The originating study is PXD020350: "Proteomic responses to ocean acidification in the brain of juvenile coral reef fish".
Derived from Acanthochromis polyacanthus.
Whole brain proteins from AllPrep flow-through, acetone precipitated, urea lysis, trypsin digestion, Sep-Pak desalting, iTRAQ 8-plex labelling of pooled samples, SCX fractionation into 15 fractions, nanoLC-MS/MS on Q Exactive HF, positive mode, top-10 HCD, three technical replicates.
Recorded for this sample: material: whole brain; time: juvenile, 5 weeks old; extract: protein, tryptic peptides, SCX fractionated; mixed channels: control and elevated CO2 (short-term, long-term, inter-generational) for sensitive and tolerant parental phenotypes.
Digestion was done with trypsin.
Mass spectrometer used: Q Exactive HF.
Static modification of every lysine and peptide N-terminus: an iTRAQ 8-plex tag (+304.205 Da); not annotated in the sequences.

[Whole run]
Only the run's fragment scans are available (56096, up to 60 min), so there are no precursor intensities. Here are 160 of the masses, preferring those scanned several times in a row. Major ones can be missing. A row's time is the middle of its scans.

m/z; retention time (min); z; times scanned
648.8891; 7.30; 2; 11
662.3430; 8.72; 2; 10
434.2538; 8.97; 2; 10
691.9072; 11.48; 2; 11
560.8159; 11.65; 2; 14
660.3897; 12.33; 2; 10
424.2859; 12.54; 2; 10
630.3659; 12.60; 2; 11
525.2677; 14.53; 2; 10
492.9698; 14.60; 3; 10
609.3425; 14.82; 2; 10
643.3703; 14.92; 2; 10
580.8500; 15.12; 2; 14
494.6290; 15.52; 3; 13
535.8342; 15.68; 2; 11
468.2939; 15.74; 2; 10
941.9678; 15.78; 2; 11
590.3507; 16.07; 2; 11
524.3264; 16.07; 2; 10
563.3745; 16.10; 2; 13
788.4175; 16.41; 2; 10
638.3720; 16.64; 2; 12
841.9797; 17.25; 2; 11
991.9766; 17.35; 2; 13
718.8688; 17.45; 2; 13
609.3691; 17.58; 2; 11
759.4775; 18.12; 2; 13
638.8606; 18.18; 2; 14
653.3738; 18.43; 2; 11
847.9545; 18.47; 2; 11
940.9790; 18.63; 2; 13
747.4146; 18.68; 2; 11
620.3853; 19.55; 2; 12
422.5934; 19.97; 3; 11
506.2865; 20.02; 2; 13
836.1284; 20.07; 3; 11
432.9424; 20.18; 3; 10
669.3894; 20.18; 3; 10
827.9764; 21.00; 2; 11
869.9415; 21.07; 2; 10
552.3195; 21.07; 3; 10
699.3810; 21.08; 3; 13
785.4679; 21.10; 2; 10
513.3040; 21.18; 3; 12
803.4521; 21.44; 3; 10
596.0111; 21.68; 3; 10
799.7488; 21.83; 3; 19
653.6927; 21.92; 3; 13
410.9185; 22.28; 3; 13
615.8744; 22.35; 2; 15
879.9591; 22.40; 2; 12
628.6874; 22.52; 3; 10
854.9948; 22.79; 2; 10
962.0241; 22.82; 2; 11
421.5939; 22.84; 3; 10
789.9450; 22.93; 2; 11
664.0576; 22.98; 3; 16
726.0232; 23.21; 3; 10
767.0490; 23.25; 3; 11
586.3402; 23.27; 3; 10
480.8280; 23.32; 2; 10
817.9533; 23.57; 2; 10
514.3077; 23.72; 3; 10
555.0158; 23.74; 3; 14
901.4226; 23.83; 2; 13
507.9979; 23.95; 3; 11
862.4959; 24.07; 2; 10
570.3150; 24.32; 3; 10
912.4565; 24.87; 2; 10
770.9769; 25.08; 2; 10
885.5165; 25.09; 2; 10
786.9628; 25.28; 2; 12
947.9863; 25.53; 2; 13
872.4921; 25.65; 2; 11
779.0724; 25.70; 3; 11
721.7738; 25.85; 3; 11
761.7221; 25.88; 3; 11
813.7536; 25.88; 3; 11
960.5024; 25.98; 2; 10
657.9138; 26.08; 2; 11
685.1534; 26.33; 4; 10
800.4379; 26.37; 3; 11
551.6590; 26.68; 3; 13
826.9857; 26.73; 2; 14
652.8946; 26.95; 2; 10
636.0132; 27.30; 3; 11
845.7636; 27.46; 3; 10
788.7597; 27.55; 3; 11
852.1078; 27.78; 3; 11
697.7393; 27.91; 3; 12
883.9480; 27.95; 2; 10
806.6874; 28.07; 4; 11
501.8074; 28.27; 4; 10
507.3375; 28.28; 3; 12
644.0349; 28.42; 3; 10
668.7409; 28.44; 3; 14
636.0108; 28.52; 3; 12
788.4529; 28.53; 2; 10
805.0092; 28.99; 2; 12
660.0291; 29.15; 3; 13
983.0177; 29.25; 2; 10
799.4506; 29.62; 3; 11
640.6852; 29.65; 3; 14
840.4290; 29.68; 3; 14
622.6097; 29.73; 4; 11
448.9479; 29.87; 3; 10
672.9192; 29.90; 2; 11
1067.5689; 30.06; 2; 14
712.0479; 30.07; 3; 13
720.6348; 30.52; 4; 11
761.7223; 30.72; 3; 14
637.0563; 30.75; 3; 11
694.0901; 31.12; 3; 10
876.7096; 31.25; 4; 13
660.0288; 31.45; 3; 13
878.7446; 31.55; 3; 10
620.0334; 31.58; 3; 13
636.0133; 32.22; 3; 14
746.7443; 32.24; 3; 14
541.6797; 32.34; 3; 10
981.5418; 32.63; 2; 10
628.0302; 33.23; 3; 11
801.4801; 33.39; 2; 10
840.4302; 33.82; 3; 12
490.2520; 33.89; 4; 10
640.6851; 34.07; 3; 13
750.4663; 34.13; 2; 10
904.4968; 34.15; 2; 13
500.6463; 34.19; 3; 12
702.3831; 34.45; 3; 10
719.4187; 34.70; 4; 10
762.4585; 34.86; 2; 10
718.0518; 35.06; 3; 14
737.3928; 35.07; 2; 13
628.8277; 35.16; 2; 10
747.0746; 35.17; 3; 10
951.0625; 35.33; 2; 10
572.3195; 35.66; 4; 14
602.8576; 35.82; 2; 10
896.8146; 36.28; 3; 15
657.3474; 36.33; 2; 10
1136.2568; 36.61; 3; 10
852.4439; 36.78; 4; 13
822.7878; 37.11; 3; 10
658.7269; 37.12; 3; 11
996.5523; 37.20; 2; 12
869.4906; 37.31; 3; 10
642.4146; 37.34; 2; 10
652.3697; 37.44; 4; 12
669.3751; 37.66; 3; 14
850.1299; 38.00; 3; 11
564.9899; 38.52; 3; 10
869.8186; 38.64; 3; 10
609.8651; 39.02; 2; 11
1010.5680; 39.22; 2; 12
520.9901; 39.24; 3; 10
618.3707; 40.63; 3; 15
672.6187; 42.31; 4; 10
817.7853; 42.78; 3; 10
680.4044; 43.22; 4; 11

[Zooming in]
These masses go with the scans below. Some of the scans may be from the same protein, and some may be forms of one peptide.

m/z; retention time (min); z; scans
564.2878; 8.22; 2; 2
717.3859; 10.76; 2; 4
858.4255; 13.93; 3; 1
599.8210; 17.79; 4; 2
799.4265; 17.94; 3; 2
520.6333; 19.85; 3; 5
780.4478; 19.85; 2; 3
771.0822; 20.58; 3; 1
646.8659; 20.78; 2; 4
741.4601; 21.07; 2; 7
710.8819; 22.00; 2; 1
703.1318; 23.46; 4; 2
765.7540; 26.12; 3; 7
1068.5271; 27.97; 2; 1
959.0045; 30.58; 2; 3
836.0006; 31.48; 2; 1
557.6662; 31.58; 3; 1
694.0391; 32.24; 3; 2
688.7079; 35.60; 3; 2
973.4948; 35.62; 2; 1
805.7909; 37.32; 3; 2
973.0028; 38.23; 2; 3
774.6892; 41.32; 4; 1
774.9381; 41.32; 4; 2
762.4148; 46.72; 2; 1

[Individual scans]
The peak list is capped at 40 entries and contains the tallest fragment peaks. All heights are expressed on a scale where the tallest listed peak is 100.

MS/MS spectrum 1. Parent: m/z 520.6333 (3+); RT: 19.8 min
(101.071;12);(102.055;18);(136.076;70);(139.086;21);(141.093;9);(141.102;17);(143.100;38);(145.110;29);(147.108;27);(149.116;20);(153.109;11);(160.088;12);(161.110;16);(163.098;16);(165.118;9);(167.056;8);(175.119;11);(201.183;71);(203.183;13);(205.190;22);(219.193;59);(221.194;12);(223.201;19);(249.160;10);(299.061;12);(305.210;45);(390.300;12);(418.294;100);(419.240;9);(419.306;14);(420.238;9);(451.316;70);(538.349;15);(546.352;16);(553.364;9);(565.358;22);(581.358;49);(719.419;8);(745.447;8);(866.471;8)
Call: IYIDGENK
Estimated probability: 95%
Source protein: Phosphatidylinositol 5-phosphate 4-kinase type-2 alpha (A0A3Q1FNF1)
Ion assignments: [(102.055, "imm(E)"), (136.076, "imm(Y)"), (305.210, "intact tag"), (390.300, "a1"), (418.294, "b1"), (451.316, "y1"), (553.364, "a2"), (565.358, "y2"), (581.358, "b2")]

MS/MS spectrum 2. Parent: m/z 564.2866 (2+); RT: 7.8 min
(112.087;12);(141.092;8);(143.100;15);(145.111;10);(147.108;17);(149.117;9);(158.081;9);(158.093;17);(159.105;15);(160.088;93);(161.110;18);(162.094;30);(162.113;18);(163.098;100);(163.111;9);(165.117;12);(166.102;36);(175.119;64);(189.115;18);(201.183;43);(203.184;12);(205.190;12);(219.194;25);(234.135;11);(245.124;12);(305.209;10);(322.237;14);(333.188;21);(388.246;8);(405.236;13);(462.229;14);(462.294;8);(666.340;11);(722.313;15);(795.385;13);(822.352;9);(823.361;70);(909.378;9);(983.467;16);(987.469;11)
Call: TMEEASR
Estimated probability: 99%
Source protein: Glycylpeptide N-tetradecanoyltransferase (A0A3Q1G1G5)
Ion assignments: [(112.087, "imm(R-NH3)"), (158.093, "y1-NH3"), (175.119, "y1"), (245.124, "y2-NH3"), (333.188, "y3"), (462.229, "y4"), (666.340, "b3"), (722.313, "y6"), (795.385, "b4")]

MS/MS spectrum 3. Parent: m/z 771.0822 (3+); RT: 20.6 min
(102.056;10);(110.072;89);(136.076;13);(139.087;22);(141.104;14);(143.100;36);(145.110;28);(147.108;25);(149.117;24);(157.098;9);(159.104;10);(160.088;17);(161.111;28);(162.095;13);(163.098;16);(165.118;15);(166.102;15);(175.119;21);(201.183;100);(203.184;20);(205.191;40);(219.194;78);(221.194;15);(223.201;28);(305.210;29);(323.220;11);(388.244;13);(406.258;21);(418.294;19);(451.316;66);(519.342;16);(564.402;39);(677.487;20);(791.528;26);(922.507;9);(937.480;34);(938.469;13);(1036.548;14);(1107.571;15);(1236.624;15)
Call: TISSEDVAEM[Oxidation]HNILK
Estimated probability: 99%
Source protein: Phosphatidylinositol 5-phosphate 4-kinase type-2 alpha (A0A3Q1FNF1)
Ion assignments: [(102.056, "imm(E)"), (110.072, "imm(H)"), (305.210, "intact tag"), (406.258, "b1"), (451.316, "y1"), (519.342, "b2"), (564.402, "y2"), (677.487, "y3"), (791.528, "y4"), (937.480, "b6"), (1036.548, "b7"), (1107.571, "b8"), (1236.624, "b9")]

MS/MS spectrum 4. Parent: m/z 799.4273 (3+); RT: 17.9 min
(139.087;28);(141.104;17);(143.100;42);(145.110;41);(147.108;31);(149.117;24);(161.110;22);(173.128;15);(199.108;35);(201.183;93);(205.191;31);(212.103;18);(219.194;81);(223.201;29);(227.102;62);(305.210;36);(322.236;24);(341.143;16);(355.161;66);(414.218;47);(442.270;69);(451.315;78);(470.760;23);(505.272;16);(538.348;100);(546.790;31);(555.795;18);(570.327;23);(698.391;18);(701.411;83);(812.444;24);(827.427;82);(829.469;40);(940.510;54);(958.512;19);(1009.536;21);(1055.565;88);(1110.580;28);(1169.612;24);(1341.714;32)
Call: HGAGAEISTVNPEQYSK
Estimated probability: 99%
Source protein: Phosphatidylinositol 5-phosphate 4-kinase type-2 alpha (A0A3Q1FNF1)
Ion assignments: [(199.108, "int. PE-CO"), (212.103, "int. NP"), (227.102, "int. PE"), (305.210, "intact tag"), (341.143, "int. NPE"), (355.161, "int. PEQ"), (414.218, "b6 2+"), (442.270, "b1"), (451.315, "y1"), (470.760, "b7 2+"), (505.272, "b8-H2O 2+"), (538.348, "y2"), (555.795, "b9-H2O 2+"), (570.327, "b3"), (698.391, "b5"), (701.411, "y3"), (812.444, "y4-NH3"), (827.427, "b6"), (829.469, "y4"), (940.510, "b7"), (958.512, "y5"), (1009.536, "b8-H2O"), (1055.565, "y6"), (1110.580, "b9-H2O"), (1169.612, "y7"), (1341.714, "b11")]

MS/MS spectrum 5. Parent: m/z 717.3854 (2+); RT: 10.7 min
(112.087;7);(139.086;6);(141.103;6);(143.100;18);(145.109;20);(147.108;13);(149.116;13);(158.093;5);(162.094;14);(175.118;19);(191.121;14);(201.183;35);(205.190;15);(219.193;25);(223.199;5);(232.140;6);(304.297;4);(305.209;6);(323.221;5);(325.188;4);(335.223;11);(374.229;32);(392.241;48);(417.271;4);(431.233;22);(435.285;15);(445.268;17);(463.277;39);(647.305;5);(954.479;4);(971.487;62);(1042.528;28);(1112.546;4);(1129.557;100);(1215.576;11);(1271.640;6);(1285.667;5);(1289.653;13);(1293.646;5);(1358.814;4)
Call: SAPLNSEAQGR
Estimated probability: 99%
Source protein: Phosphatidylinositol 5-phosphate 4-kinase type-2 alpha (A0A3Q1FNF1)
Ion assignments: [(112.087, "imm(R-NH3)"), (158.093, "y1-NH3"), (175.118, "y1"), (232.140, "y2"), (305.209, "intact tag"), (325.188, "int. PLN"), (392.241, "b1"), (431.233, "y4"), (435.285, "a2"), (445.268, "b2-H2O"), (463.277, "b2"), (647.305, "y6"), (954.479, "y9-NH3"), (971.487, "y9"), (1042.528, "y10")]

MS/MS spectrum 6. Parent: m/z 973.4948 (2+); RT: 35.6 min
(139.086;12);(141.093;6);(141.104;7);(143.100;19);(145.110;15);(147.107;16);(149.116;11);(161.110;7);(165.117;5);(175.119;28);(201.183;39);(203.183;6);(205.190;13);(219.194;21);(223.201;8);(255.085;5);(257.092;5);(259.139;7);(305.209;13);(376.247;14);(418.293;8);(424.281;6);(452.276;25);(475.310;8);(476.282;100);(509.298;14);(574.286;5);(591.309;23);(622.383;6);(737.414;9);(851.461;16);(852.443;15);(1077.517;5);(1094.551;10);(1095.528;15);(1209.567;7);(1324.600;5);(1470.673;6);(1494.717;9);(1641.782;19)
Call: FGIDDQDFLN[Deamidated]SLTR
Estimated probability: 99%
Source protein: Phosphatidylinositol 5-phosphate 4-kinase type-2 alpha (A0A3Q1FNF1)
Ion assignments: [(175.119, "y1"), (259.139, "y2-NH3"), (424.281, "a1"), (452.276, "b1"), (476.282, "y4"), (509.298, "b2"), (574.286, "y5-NH3"), (591.309, "y5"), (622.383, "b3"), (737.414, "b4"), (851.461, "y7"), (852.443, "b5"), (1077.517, "b7-H2O"), (1094.551, "y9"), (1095.528, "b7"), (1209.567, "y10"), (1324.600, "y11"), (1494.717, "y13")]

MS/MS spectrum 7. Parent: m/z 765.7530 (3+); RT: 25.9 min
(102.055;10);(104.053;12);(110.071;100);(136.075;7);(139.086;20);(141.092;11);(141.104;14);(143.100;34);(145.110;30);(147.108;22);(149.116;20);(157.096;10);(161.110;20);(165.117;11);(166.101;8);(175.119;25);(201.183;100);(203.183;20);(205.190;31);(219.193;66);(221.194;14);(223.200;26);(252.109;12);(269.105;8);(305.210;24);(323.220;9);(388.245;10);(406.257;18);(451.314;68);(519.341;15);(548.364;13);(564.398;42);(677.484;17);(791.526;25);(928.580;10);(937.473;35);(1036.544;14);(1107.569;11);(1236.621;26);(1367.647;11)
Compared with scan 3, the neutral mass is about 15.99 Da lighter. Recurring here: scan 3's b6, b7, b8, b9, y1, y2, y3 and y4.
Call: TISSEDVAEMHNILK
Estimated probability: 99%
Source protein: Phosphatidylinositol 5-phosphate 4-kinase type-2 alpha (A0A3Q1FNF1)
Ion assignments: [(102.055, "imm(E)"), (104.053, "imm(M)"), (110.071, "imm(H)"), (252.109, "int. HN"), (269.105, "int. MH"), (305.210, "intact tag"), (406.257, "b1"), (451.314, "y1"), (519.341, "b2"), (564.398, "y2"), (677.484, "y3"), (791.526, "y4"), (928.580, "y5"), (937.473, "b6"), (1036.544, "b7"), (1107.569, "b8"), (1236.621, "b9"), (1367.647, "b10")]

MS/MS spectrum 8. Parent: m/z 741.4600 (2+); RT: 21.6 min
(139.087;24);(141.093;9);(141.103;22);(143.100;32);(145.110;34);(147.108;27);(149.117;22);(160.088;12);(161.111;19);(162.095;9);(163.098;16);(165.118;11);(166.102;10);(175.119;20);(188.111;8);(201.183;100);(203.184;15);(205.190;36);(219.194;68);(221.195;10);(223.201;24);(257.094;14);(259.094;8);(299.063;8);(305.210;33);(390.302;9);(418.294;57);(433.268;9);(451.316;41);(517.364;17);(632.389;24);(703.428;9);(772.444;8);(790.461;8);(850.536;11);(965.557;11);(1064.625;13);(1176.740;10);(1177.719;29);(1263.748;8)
Call: LVDASIQK
Estimated probability: 99%
Source protein: Coiled-coil domain containing 136a (A0A3Q1GHX4)
Ion assignments: [(305.210, "intact tag"), (390.302, "a1"), (418.294, "b1"), (451.316, "y1"), (517.364, "b2"), (632.389, "b3"), (703.428, "b4"), (772.444, "b5-H2O"), (790.461, "b5"), (850.536, "y5"), (965.557, "y6"), (1064.625, "y7")]

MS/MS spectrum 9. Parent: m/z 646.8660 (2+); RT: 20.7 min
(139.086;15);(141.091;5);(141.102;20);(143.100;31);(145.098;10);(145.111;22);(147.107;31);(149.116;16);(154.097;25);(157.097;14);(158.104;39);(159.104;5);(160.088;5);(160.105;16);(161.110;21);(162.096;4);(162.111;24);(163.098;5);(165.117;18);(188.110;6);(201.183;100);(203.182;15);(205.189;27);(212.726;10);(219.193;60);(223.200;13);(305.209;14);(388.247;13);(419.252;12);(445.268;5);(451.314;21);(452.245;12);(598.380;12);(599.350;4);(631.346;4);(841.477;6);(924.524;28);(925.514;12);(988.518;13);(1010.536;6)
Call: unassigned

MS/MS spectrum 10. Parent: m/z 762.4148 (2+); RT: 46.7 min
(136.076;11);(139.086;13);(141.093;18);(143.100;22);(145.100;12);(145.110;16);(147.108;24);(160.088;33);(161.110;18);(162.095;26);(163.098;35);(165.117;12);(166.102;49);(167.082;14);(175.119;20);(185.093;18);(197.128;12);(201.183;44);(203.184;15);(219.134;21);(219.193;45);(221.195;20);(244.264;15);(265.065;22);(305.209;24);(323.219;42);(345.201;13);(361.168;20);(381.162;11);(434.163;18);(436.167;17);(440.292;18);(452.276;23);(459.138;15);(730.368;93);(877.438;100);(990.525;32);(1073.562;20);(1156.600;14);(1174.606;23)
Call: FYDFITTILS
Estimated probability: 99%
Source protein: Phosphatidylinositol 5-phosphate 4-kinase type-2 alpha (A0A3Q1FNF1)
Ion assignments: [(136.076, "imm(Y)"), (219.134, "y2"), (452.276, "b1"), (730.368, "b3"), (877.438, "b4"), (990.525, "b5"), (1073.562, "b6-H2O"), (1174.606, "b7-H2O")]

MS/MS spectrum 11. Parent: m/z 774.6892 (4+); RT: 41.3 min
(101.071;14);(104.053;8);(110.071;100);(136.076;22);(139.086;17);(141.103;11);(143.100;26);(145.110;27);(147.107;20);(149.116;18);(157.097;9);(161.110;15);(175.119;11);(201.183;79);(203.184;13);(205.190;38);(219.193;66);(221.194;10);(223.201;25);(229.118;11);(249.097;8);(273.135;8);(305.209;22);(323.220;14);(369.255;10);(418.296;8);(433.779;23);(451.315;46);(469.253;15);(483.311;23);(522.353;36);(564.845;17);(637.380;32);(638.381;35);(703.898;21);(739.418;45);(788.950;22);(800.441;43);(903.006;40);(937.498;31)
Call: KEVYFMAVIDILQHYDAK
Estimated probability: 99%
Source protein: Phosphatidylinositol 5-phosphate 4-kinase type-2 alpha (A0A3Q1FNF1)
Ion assignments: [(101.071, "imm(Q)"), (104.053, "imm(M)"), (110.071, "imm(H)"), (136.076, "imm(Y)"), (229.118, "int. EV"), (305.209, "intact tag"), (369.255, "b1 2+"), (433.779, "b2 2+"), (451.315, "y1"), (469.253, "y5 2+"), (483.311, "b3 2+"), (522.353, "y2"), (564.845, "b4 2+"), (637.380, "y3"), (638.381, "b5 2+"), (703.898, "b6 2+"), (739.418, "b7 2+"), (788.950, "b8 2+"), (800.441, "y4"), (903.006, "b10 2+"), (937.498, "y5")]

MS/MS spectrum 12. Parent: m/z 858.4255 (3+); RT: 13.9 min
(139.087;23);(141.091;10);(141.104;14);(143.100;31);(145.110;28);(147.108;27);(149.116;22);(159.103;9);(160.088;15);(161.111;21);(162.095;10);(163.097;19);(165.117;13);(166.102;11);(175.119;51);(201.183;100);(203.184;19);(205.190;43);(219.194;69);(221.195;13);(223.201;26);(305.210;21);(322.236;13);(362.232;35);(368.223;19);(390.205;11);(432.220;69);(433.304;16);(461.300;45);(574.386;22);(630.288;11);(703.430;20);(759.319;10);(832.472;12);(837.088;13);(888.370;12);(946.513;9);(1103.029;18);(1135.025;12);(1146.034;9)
Call: GVLEENNEKEEM[Oxidation]DQER
Estimated probability: 99%
Source protein: Coiled-coil domain containing 136a (A0A3Q1GHX4)
Ion assignments: [(175.119, "y1"), (305.210, "intact tag"), (362.232, "b1"), (432.220, "y3"), (433.304, "a2"), (461.300, "b2"), (574.386, "b3"), (703.430, "b4"), (832.472, "b5"), (837.088, "parent-CH4SO 3+"), (888.370, "y7-CH4SO"), (946.513, "b6")]

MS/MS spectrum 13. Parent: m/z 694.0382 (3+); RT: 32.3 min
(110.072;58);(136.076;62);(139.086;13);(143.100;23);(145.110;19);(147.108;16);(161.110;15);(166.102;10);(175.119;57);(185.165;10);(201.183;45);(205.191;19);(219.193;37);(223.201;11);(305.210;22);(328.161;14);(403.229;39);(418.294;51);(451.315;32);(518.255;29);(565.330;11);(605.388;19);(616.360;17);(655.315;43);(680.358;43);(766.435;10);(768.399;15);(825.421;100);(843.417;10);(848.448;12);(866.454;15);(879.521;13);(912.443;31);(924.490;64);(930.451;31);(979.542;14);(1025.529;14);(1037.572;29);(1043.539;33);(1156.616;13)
Call: LM[Oxidation]DYSLLVGIHDVER
Estimated probability: 70%
Alternative assignments: IM[Oxidation]DYSLLVGIHDVER, probability 30%
Source protein: Phosphatidylinositol 5-phosphate 4-kinase type-2 alpha (A0A3Q1FNF1)
Ion assignments, taking the likeliest candidate: [(110.072, "imm(H)"), (136.076, "imm(Y)"), (175.119, "y1"), (305.210, "intact tag"), (328.161, "y5 2+"), (403.229, "y3"), (418.294, "b1"), (518.255, "y4"), (565.330, "b2"), (616.360, "b3-CH4SO"), (655.315, "y5"), (680.358, "b3"), (768.399, "y6"), (825.421, "y7"), (843.417, "b4"), (866.454, "b5-CH4SO"), (912.443, "b5-H2O"), (924.490, "y8"), (930.451, "b5"), (979.542, "b6-CH4SO"), (1025.529, "b6-H2O"), (1037.572, "y9"), (1043.539, "b6"), (1156.616, "b7")]

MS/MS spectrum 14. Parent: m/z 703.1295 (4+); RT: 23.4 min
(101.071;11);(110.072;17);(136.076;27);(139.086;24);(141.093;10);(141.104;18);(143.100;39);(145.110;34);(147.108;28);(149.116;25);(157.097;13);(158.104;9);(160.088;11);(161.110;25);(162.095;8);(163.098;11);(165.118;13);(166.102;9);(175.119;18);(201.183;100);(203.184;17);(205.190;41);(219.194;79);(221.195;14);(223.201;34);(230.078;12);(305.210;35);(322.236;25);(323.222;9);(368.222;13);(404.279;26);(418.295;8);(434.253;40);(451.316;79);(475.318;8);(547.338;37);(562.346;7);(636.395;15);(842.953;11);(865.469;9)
Call: ELPTYKDNDFINDGQK
Estimated probability: 90%
Source protein: Phosphatidylinositol 5-phosphate 4-kinase type-2 alpha (A0A3Q1FNF1)
Ion assignments: [(101.071, "imm(Q)"), (136.076, "imm(Y)"), (305.210, "intact tag"), (434.253, "b1"), (451.316, "y1"), (547.338, "b2"), (562.346, "y2-NH3"), (636.395, "y3"), (842.953, "b9 2+"), (865.469, "y5")]

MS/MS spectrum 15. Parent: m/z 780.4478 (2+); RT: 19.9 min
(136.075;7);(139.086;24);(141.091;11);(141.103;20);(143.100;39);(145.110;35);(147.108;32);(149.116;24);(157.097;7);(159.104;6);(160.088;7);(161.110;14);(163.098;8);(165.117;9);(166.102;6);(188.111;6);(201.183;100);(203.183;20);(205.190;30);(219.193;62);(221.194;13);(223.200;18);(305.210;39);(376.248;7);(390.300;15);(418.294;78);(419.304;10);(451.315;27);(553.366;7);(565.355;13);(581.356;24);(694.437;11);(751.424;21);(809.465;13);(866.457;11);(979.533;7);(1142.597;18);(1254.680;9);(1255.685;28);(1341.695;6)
Same neutral mass as scan 1, in a different charge state and at about the same time. Shared peaks include that scan's b1, b2, y1 and y2.
Call: IYIDGENK
Estimated probability: 99%
Source protein: Phosphatidylinositol 5-phosphate 4-kinase type-2 alpha (A0A3Q1FNF1)
Ion assignments: [(136.075, "imm(Y)"), (305.210, "intact tag"), (390.300, "a1"), (418.294, "b1"), (451.315, "y1"), (553.366, "a2"), (565.355, "y2"), (581.356, "b2"), (694.437, "b3"), (751.424, "y4"), (809.465, "b4"), (866.457, "y5"), (979.533, "y6"), (1142.597, "y7")]

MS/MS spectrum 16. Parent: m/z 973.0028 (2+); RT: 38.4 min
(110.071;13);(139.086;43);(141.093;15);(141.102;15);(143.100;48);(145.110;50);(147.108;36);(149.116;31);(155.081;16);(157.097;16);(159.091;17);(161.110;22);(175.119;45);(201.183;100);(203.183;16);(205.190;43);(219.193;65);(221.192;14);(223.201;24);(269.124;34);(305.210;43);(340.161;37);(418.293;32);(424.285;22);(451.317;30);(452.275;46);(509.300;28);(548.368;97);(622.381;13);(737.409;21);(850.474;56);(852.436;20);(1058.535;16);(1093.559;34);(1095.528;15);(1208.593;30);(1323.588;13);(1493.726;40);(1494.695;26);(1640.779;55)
Against scan 6, this peptide measures about 0.98 Da lighter. The peaks in common include that scan's b1, b2, b3, b4, b5, b7 and y1. Shifted by that mass: scan 6's y7 to 850.474, y9 to 1093.559, y10 to 1208.593, y13 to 1493.726.
Call: FGIDDQDFLNSLTR
Estimated probability: 99%
Source protein: Phosphatidylinositol 5-phosphate 4-kinase type-2 alpha (A0A3Q1FNF1)
Ion assignments: [(175.119, "y1"), (305.210, "intact tag"), (424.285, "a1"), (452.275, "b1"), (509.300, "b2"), (622.381, "b3"), (737.409, "b4"), (850.474, "y7"), (852.436, "b5"), (1093.559, "y9"), (1095.528, "b7"), (1208.593, "y10"), (1493.726, "y13")]

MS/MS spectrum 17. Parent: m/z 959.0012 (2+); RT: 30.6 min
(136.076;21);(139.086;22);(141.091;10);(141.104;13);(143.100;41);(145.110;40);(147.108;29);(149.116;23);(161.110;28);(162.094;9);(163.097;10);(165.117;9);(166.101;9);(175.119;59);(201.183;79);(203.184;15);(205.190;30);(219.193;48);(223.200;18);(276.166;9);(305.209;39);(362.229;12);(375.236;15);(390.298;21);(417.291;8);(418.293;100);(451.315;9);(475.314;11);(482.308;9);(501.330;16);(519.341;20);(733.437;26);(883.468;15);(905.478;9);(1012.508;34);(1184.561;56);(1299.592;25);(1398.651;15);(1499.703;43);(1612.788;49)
Call: LTVDGDETYMIVTR
Estimated probability: 99%
Source protein: Phosphatidylinositol 5-phosphate 4-kinase type-2 alpha (A0A3Q1FNF1)
Ion assignments: [(136.076, "imm(Y)"), (175.119, "y1"), (276.166, "y2"), (375.236, "y3"), (390.298, "a1"), (418.293, "b1"), (501.330, "b2-H2O"), (519.341, "b2"), (733.437, "b4"), (883.468, "y7"), (905.478, "b6"), (1012.508, "y8"), (1184.561, "y10"), (1299.592, "y11"), (1398.651, "y12"), (1499.703, "y13")]

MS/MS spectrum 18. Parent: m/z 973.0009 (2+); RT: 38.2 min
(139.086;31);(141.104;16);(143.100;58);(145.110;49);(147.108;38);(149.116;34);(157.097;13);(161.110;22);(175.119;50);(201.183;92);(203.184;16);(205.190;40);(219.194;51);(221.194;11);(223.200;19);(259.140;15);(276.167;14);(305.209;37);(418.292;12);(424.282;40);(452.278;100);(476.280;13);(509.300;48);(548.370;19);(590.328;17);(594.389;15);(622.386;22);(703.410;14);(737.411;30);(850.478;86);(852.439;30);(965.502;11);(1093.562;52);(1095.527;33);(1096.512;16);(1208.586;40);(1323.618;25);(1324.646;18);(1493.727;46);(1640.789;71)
Same precursor as scan 16 and at about the same time. The peaks in common include that scan's b4, b5, b7, y1, y7, y9, y10 and y13.
Call: FGIDDQDFLNSLTR
Estimated probability: 99%
Source protein: Phosphatidylinositol 5-phosphate 4-kinase type-2 alpha (A0A3Q1FNF1)
Ion assignments: [(175.119, "y1"), (259.140, "y2-NH3"), (276.167, "y2"), (424.282, "a1"), (452.278, "b1"), (476.280, "y4"), (509.300, "b2"), (590.328, "y5"), (594.389, "a3"), (622.386, "b3"), (703.410, "y6"), (737.411, "b4"), (850.478, "y7"), (852.439, "b5"), (965.502, "y8"), (1093.562, "y9"), (1095.527, "b7"), (1208.586, "y10"), (1323.618, "y11"), (1493.727, "y13")]

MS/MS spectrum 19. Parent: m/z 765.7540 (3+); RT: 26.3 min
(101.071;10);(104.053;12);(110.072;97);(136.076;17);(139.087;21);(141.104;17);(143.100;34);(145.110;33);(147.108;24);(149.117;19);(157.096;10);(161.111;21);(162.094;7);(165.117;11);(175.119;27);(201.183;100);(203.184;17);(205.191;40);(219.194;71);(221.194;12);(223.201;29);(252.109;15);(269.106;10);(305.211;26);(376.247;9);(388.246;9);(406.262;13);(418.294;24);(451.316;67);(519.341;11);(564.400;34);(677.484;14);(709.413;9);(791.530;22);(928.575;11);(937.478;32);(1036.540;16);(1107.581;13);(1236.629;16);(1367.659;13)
Same precursor as scan 7 and at about the same time. Shared peaks include that scan's b8, b9, b10, y1, y2, y3, y4 and y5.
Call: TISSEDVAEMHNILK
Estimated probability: 99%
Source protein: Phosphatidylinositol 5-phosphate 4-kinase type-2 alpha (A0A3Q1FNF1)
Ion assignments: [(104.053, "imm(M)"), (110.072, "imm(H)"), (305.211, "intact tag"), (406.262, "b1"), (451.316, "y1"), (519.341, "b2"), (564.400, "y2"), (677.484, "y3"), (791.530, "y4"), (928.575, "y5"), (937.478, "b6"), (1036.540, "b7"), (1107.581, "b8"), (1236.629, "b9"), (1367.659, "b10")]

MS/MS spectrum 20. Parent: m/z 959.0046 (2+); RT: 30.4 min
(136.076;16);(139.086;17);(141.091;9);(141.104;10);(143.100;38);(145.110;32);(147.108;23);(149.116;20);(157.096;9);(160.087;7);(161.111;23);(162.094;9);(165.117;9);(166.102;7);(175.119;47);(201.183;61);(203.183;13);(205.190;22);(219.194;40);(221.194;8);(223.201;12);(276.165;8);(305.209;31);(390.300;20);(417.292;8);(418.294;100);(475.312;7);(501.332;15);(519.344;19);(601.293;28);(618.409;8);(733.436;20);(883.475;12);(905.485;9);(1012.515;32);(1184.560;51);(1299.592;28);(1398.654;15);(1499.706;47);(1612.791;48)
The same precursor as scan 17 and at about the same time. Recurring here: that scan's y1, y2, y7, y8, y10, y11, y12 and y13.
Call: LTVDGDETYMIVTR
Estimated probability: 99%
Source protein: Phosphatidylinositol 5-phosphate 4-kinase type-2 alpha (A0A3Q1FNF1)
Ion assignments: [(136.076, "imm(Y)"), (175.119, "y1"), (276.165, "y2"), (390.300, "a1"), (418.294, "b1"), (501.332, "b2-H2O"), (519.344, "b2"), (618.409, "b3"), (733.436, "b4"), (883.475, "y7"), (905.485, "b6"), (1012.515, "y8"), (1184.560, "y10"), (1299.592, "y11"), (1398.654, "y12"), (1499.706, "y13")]

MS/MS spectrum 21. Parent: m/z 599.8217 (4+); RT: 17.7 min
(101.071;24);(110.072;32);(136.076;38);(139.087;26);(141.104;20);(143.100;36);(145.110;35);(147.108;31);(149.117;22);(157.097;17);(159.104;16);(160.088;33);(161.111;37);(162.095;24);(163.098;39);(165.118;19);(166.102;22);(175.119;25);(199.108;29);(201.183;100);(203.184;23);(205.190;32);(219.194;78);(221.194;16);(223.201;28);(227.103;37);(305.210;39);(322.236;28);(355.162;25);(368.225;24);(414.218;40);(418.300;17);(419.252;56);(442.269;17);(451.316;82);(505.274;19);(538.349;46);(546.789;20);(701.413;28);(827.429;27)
Same neutral mass as scan 4, at another charge and at about the same time. The peaks in common include that scan's b1, b6, b6 2+, y1, y2 and y3.
Call: HGAGAEISTVNPEQYSK
Estimated probability: 90%
Source protein: Phosphatidylinositol 5-phosphate 4-kinase type-2 alpha (A0A3Q1FNF1)
Ion assignments: [(101.071, "imm(Q)"), (110.072, "imm(H)"), (136.076, "imm(Y)"), (305.210, "intact tag"), (355.162, "int. PEQ"), (414.218, "b6 2+"), (442.269, "b1"), (451.316, "y1"), (505.274, "b8-H2O 2+"), (538.349, "y2"), (701.413, "y3"), (827.429, "b6")]

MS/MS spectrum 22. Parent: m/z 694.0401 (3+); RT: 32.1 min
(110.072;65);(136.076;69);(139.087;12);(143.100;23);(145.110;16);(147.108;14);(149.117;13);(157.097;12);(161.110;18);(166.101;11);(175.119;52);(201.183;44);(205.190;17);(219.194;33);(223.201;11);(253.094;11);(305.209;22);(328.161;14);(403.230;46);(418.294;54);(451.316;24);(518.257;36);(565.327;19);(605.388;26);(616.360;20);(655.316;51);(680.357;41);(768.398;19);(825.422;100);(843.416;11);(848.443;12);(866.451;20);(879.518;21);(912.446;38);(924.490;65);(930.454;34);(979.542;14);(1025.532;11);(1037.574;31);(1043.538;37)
Call: LM[Oxidation]DYSLLVGIHDVER
Estimated probability: 70%
Alternative assignments: IM[Oxidation]DYSLLVGIHDVER, probability 30%
Source protein: Phosphatidylinositol 5-phosphate 4-kinase type-2 alpha (A0A3Q1FNF1)
Ion assignments, taking the likeliest candidate: [(110.072, "imm(H)"), (136.076, "imm(Y)"), (157.097, "int. VG"), (175.119, "y1"), (253.094, "int. HD"), (328.161, "y5 2+"), (403.230, "y3"), (418.294, "b1"), (518.257, "y4"), (565.327, "b2"), (616.360, "b3-CH4SO"), (655.316, "y5"), (680.357, "b3"), (768.398, "y6"), (825.422, "y7"), (843.416, "b4"), (866.451, "b5-CH4SO"), (912.446, "b5-H2O"), (924.490, "y8"), (930.454, "b5"), (979.542, "b6-CH4SO"), (1025.532, "b6-H2O"), (1037.574, "y9"), (1043.538, "b6")]

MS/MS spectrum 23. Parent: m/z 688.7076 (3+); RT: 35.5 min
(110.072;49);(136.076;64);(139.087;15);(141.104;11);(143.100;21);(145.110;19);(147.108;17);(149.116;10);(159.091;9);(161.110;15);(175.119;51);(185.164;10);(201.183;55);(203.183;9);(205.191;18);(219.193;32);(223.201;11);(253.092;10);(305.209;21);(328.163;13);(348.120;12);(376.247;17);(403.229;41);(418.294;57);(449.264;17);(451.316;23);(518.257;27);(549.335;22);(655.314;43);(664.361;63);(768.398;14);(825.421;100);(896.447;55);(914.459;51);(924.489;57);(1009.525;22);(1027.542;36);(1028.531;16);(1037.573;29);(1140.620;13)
Call: LMDYSLLVGIHDVER
Estimated probability: 70%
Alternative assignments: IMDYSLLVGIHDVER, probability 30%
Source protein: Phosphatidylinositol 5-phosphate 4-kinase type-2 alpha (A0A3Q1FNF1)
Ion assignments, taking the likeliest candidate: [(110.072, "imm(H)"), (136.076, "imm(Y)"), (175.119, "y1"), (253.092, "int. HD"), (328.163, "y5 2+"), (403.229, "y3"), (418.294, "b1"), (518.257, "y4"), (549.335, "b2"), (655.314, "y5"), (664.361, "b3"), (768.398, "y6"), (825.421, "y7"), (896.447, "b5-H2O"), (914.459, "b5"), (924.489, "y8"), (1009.525, "b6-H2O"), (1027.542, "b6"), (1037.573, "y9"), (1140.620, "b7")]

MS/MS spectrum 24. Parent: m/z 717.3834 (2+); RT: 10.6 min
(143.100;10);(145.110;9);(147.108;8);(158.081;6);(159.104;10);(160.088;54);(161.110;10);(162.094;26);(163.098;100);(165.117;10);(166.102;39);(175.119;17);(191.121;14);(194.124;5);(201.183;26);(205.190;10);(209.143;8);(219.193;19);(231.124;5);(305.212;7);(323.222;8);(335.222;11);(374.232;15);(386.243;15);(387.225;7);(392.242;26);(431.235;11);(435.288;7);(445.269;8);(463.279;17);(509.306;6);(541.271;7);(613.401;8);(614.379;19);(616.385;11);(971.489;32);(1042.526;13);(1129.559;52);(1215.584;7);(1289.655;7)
The same precursor as scan 5 and at about the same time. The peaks in common include scan 5's b1, b2, y1, y4, y9 and y10.
Call: SAPLNSEAQGR
Estimated probability: 90%
Source protein: Phosphatidylinositol 5-phosphate 4-kinase type-2 alpha (A0A3Q1FNF1)
Ion assignments: [(175.119, "y1"), (305.212, "intact tag"), (392.242, "b1"), (431.235, "y4"), (435.288, "a2"), (445.269, "b2-H2O"), (463.279, "b2"), (971.489, "y9"), (1042.526, "y10")]

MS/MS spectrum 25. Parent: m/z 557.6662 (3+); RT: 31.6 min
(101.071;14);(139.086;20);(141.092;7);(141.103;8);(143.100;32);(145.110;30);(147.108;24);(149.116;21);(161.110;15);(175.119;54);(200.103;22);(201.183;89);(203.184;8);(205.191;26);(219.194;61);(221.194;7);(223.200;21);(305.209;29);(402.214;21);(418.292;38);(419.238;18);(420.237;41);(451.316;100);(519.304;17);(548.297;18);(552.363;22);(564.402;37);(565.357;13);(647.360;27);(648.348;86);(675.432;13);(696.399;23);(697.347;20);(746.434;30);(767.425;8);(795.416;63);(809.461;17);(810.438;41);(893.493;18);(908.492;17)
Call: DVEFLAQLK
Estimated probability: 99%
Source protein: Phosphatidylinositol 5-phosphate 4-kinase type-2 alpha (A0A3Q1FNF1)
Ion assignments: [(101.071, "imm(Q)"), (305.209, "intact tag"), (420.237, "b1"), (451.316, "y1"), (519.304, "b2"), (564.402, "y2"), (648.348, "b3"), (675.432, "y3-NH3"), (767.425, "a4"), (795.416, "b4"), (908.492, "b5")]

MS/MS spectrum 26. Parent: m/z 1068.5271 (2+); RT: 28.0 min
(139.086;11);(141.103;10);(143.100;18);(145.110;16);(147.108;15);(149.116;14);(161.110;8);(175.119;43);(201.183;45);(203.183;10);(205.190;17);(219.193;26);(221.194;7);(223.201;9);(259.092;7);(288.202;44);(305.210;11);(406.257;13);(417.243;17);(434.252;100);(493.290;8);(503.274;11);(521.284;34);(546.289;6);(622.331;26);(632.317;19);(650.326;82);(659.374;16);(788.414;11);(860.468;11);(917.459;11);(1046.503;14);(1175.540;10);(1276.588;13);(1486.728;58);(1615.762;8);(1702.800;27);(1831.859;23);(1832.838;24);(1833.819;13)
Call: ESEPLTEEEELEELR
Estimated probability: 99%
Source protein: Coiled-coil domain containing 136a (A0A3Q1GHX4)
Ion assignments: [(175.119, "y1"), (259.092, "int. EE"), (288.202, "y2"), (305.210, "intact tag"), (406.257, "a1"), (417.243, "y3"), (434.252, "b1"), (493.290, "a2"), (503.274, "b2-H2O"), (521.284, "b2"), (546.289, "y4"), (622.331, "a3"), (632.317, "b3-H2O"), (650.326, "b3"), (659.374, "y5"), (788.414, "y6"), (860.468, "b5"), (917.459, "y7"), (1046.503, "y8"), (1175.540, "y9"), (1276.588, "y10"), (1486.728, "y12"), (1615.762, "y13"), (1702.800, "y14")]

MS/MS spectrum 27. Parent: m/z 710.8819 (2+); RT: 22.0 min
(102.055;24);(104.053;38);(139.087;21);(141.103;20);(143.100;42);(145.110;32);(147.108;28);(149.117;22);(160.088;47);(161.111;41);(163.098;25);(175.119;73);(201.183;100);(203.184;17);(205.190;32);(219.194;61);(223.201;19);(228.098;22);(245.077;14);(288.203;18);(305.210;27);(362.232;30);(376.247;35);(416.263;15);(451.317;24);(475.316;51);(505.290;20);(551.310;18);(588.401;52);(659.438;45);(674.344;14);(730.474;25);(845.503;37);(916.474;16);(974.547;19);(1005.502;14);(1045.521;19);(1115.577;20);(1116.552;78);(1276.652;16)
Call: AELEEELQR
Estimated probability: 99%
Source protein: Coiled-coil domain containing 136a (A0A3Q1GHX4)
Ion assignments: [(102.055, "imm(E)"), (175.119, "y1"), (305.210, "intact tag"), (376.247, "b1"), (416.263, "y3"), (505.290, "b2"), (674.344, "y5"), (916.474, "y7"), (1005.502, "b6"), (1045.521, "y8")]

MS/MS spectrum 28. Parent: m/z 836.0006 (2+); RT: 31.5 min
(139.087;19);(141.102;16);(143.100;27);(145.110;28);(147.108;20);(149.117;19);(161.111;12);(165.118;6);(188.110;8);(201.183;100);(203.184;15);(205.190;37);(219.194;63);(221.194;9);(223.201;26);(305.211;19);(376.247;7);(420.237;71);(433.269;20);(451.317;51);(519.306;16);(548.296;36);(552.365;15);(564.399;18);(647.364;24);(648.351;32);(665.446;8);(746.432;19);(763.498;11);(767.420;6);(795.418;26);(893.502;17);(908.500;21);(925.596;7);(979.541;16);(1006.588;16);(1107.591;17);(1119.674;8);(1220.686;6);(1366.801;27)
Same neutral mass as scan 25, in a different charge state and at about the same time. Shared peaks include scan 25's b1, b2, b3, b4, b5, y1 and y2.
Call: DVEFLAQLK
Estimated probability: 99%
Source protein: Phosphatidylinositol 5-phosphate 4-kinase type-2 alpha (A0A3Q1FNF1)
Ion assignments: [(305.211, "intact tag"), (420.237, "b1"), (451.317, "y1"), (519.306, "b2"), (564.399, "y2"), (648.351, "b3"), (763.498, "y4"), (767.420, "a4"), (795.418, "b4"), (908.500, "b5"), (979.541, "b6"), (1107.591, "b7"), (1220.686, "b8")]
Probably co-isolated: QDVVFLITK [z=2] - b2 548.296, y2 552.365, b3 647.364, y3 665.446, b4 746.432, b5 893.502, y5 925.596, b6 1006.588, b7 1119.674

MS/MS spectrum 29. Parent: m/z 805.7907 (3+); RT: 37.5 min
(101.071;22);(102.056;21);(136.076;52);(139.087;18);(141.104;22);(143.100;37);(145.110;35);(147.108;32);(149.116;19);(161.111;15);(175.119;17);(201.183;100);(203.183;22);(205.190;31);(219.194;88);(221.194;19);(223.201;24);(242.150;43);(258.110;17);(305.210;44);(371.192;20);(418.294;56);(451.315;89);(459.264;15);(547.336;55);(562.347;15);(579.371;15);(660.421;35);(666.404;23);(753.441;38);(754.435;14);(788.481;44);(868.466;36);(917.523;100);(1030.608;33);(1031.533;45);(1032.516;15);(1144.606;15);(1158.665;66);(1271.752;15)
Call: LELQELQILYDSSQK
Estimated probability: 99%
Source protein: Coiled-coil domain containing 136a (A0A3Q1GHX4)
Ion assignments: [(101.071, "imm(Q)"), (102.056, "imm(E)"), (136.076, "imm(Y)"), (242.150, "int. LQ"), (258.110, "int. QE"), (305.210, "intact tag"), (371.192, "int. ELQ"), (418.294, "b1"), (451.315, "y1"), (547.336, "b2"), (562.347, "y2-NH3"), (579.371, "y2"), (660.421, "b3"), (666.404, "y3"), (753.441, "y4"), (788.481, "b4"), (868.466, "y5"), (917.523, "b5"), (1030.608, "b6"), (1031.533, "y6"), (1144.606, "y7"), (1158.665, "b7"), (1271.752, "b8")]

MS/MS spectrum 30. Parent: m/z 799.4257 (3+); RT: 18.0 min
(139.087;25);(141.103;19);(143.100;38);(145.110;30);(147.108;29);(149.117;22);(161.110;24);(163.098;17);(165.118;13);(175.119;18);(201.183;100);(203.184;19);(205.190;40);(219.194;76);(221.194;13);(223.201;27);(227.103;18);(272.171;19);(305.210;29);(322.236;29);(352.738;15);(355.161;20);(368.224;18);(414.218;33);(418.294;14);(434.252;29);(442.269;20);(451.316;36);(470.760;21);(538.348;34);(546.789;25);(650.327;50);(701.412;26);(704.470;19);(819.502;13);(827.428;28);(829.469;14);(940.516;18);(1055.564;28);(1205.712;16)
Same neutral mass as scan 21, at another charge and at about the same time. The peaks in common include scan 21's b1, b6, b6 2+, y1, y2 and y3.
Call: HGAGAEISTVNPEQYSK
Estimated probability: 99%
Source protein: Phosphatidylinositol 5-phosphate 4-kinase type-2 alpha (A0A3Q1FNF1)
Ion assignments: [(305.210, "intact tag"), (355.161, "int. PEQ"), (414.218, "b6 2+"), (442.269, "b1"), (451.316, "y1"), (470.760, "b7 2+"), (538.348, "y2"), (701.412, "y3"), (827.428, "b6"), (829.469, "y4"), (940.516, "b7"), (1055.564, "y6")]

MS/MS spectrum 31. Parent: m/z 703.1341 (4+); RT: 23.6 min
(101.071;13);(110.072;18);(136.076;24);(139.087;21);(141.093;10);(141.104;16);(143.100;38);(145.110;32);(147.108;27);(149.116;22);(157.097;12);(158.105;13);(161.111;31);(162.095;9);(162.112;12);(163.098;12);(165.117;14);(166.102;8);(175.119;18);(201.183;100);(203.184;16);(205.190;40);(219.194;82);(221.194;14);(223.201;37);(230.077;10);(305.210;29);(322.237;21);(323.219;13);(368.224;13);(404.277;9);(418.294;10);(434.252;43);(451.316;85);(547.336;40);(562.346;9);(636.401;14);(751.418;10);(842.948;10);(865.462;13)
The same precursor as scan 14 and at about the same time. Shared peaks include scan 14's b1, b2, b9 2+, y1 and y5.
Call: ELPTYKDNDFINDGQK
Estimated probability: 90%
Source protein: Phosphatidylinositol 5-phosphate 4-kinase type-2 alpha (A0A3Q1FNF1)
Ion assignments: [(101.071, "imm(Q)"), (136.076, "imm(Y)"), (305.210, "intact tag"), (434.252, "b1"), (451.316, "y1"), (547.336, "b2"), (562.346, "y2-NH3"), (751.418, "y4"), (842.948, "b9 2+"), (865.462, "y5")]

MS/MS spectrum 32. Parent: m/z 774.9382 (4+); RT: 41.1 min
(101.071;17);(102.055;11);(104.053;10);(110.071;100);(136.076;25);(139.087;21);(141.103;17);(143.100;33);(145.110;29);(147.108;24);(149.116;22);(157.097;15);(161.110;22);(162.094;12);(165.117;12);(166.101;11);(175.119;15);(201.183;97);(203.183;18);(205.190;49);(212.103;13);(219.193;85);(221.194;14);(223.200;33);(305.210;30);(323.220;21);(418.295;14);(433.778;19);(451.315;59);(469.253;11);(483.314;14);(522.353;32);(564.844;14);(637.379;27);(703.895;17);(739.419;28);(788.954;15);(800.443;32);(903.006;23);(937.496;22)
Call: KEVYFMAVIDILQHYDAK isolated at M+1
Estimated probability: 95%
Source protein: Phosphatidylinositol 5-phosphate 4-kinase type-2 alpha (A0A3Q1FNF1)
Ion assignments: [(101.071, "imm(Q)"), (102.055, "imm(E)"), (104.053, "imm(M)"), (110.071, "imm(H)"), (136.076, "imm(Y)"), (305.210, "intact tag"), (433.778, "b2 2+"), (451.315, "y1"), (469.253, "y5 2+"), (483.314, "b3 2+"), (522.353, "y2"), (564.844, "b4 2+"), (637.379, "y3"), (703.895, "b6 2+"), (739.419, "b7 2+"), (788.954, "b8 2+"), (800.443, "y4"), (903.006, "b10 2+"), (937.496, "y5")]

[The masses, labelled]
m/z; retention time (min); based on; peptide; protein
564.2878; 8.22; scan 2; TMEEASR; Glycylpeptide N-tetradecanoyltransferase (A0A3Q1G1G5)
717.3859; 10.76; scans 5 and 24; SAPLNSEAQGR; Phosphatidylinositol 5-phosphate 4-kinase type-2 alpha (A0A3Q1FNF1)
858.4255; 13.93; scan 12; GVLEENNEKEEM[Oxidation]DQER; Coiled-coil domain containing 136a (A0A3Q1GHX4)
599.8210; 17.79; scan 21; HGAGAEISTVNPEQYSK; Phosphatidylinositol 5-phosphate 4-kinase type-2 alpha (A0A3Q1FNF1)
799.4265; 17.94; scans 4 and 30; HGAGAEISTVNPEQYSK; Phosphatidylinositol 5-phosphate 4-kinase type-2 alpha (A0A3Q1FNF1)
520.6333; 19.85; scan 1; IYIDGENK; Phosphatidylinositol 5-phosphate 4-kinase type-2 alpha (A0A3Q1FNF1)
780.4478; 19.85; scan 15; IYIDGENK; Phosphatidylinositol 5-phosphate 4-kinase type-2 alpha (A0A3Q1FNF1)
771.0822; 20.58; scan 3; TISSEDVAEM[Oxidation]HNILK; Phosphatidylinositol 5-phosphate 4-kinase type-2 alpha (A0A3Q1FNF1)
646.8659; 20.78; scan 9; unknown; -
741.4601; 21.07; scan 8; LVDASIQK; Coiled-coil domain containing 136a (A0A3Q1GHX4)
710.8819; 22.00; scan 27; AELEEELQR; Coiled-coil domain containing 136a (A0A3Q1GHX4)
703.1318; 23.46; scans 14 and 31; ELPTYKDNDFINDGQK; Phosphatidylinositol 5-phosphate 4-kinase type-2 alpha (A0A3Q1FNF1)
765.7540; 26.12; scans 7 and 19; TISSEDVAEMHNILK; Phosphatidylinositol 5-phosphate 4-kinase type-2 alpha (A0A3Q1FNF1)
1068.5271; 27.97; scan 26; ESEPLTEEEELEELR; Coiled-coil domain containing 136a (A0A3Q1GHX4)
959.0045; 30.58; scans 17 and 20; LTVDGDETYMIVTR; Phosphatidylinositol 5-phosphate 4-kinase type-2 alpha (A0A3Q1FNF1)
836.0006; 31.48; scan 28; DVEFLAQLK; Phosphatidylinositol 5-phosphate 4-kinase type-2 alpha (A0A3Q1FNF1)
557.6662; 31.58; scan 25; DVEFLAQLK; Phosphatidylinositol 5-phosphate 4-kinase type-2 alpha (A0A3Q1FNF1)
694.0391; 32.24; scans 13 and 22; LM[Oxidation]DYSLLVGIHDVER (I or L uncertain); Phosphatidylinositol 5-phosphate 4-kinase type-2 alpha (A0A3Q1FNF1)
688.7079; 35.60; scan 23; LMDYSLLVGIHDVER (I or L uncertain); Phosphatidylinositol 5-phosphate 4-kinase type-2 alpha (A0A3Q1FNF1)
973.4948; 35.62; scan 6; FGIDDQDFLN[Deamidated]SLTR; Phosphatidylinositol 5-phosphate 4-kinase type-2 alpha (A0A3Q1FNF1)
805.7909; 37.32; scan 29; LELQELQILYDSSQK; Coiled-coil domain containing 136a (A0A3Q1GHX4)
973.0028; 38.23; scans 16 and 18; FGIDDQDFLNSLTR; Phosphatidylinositol 5-phosphate 4-kinase type-2 alpha (A0A3Q1FNF1)
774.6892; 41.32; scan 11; KEVYFMAVIDILQHYDAK; Phosphatidylinositol 5-phosphate 4-kinase type-2 alpha (A0A3Q1FNF1)
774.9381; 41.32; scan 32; KEVYFMAVIDILQHYDAK isolated at M+1; Phosphatidylinositol 5-phosphate 4-kinase type-2 alpha (A0A3Q1FNF1)
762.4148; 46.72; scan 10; FYDFITTILS; Phosphatidylinositol 5-phosphate 4-kinase type-2 alpha (A0A3Q1FNF1)

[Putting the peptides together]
- Scans 1, 3, 4, 5, 6, 7, 10, 11, 13, 14, 15, 16, 17, 18, 19, 20, 21, 22, 23, 24, 25, 28, 30, 31 and 32: 11 peptides of Phosphatidylinositol 5-phosphate 4-kinase type-2 alpha (A0A3Q1FNF1). These scans cover residues 104-128, 145-159, 183-196, 267-290, 300-323, 387-404, 416-432 and 434-443 of its 443 residues.
- Scans 8, 12, 26, 27 and 29: 5 peptides of Coiled-coil domain containing 136a (A0A3Q1GHX4). These scans cover residues 41-56, 81-95, 333-340, 387-401 and 404-412 of its 486 residues.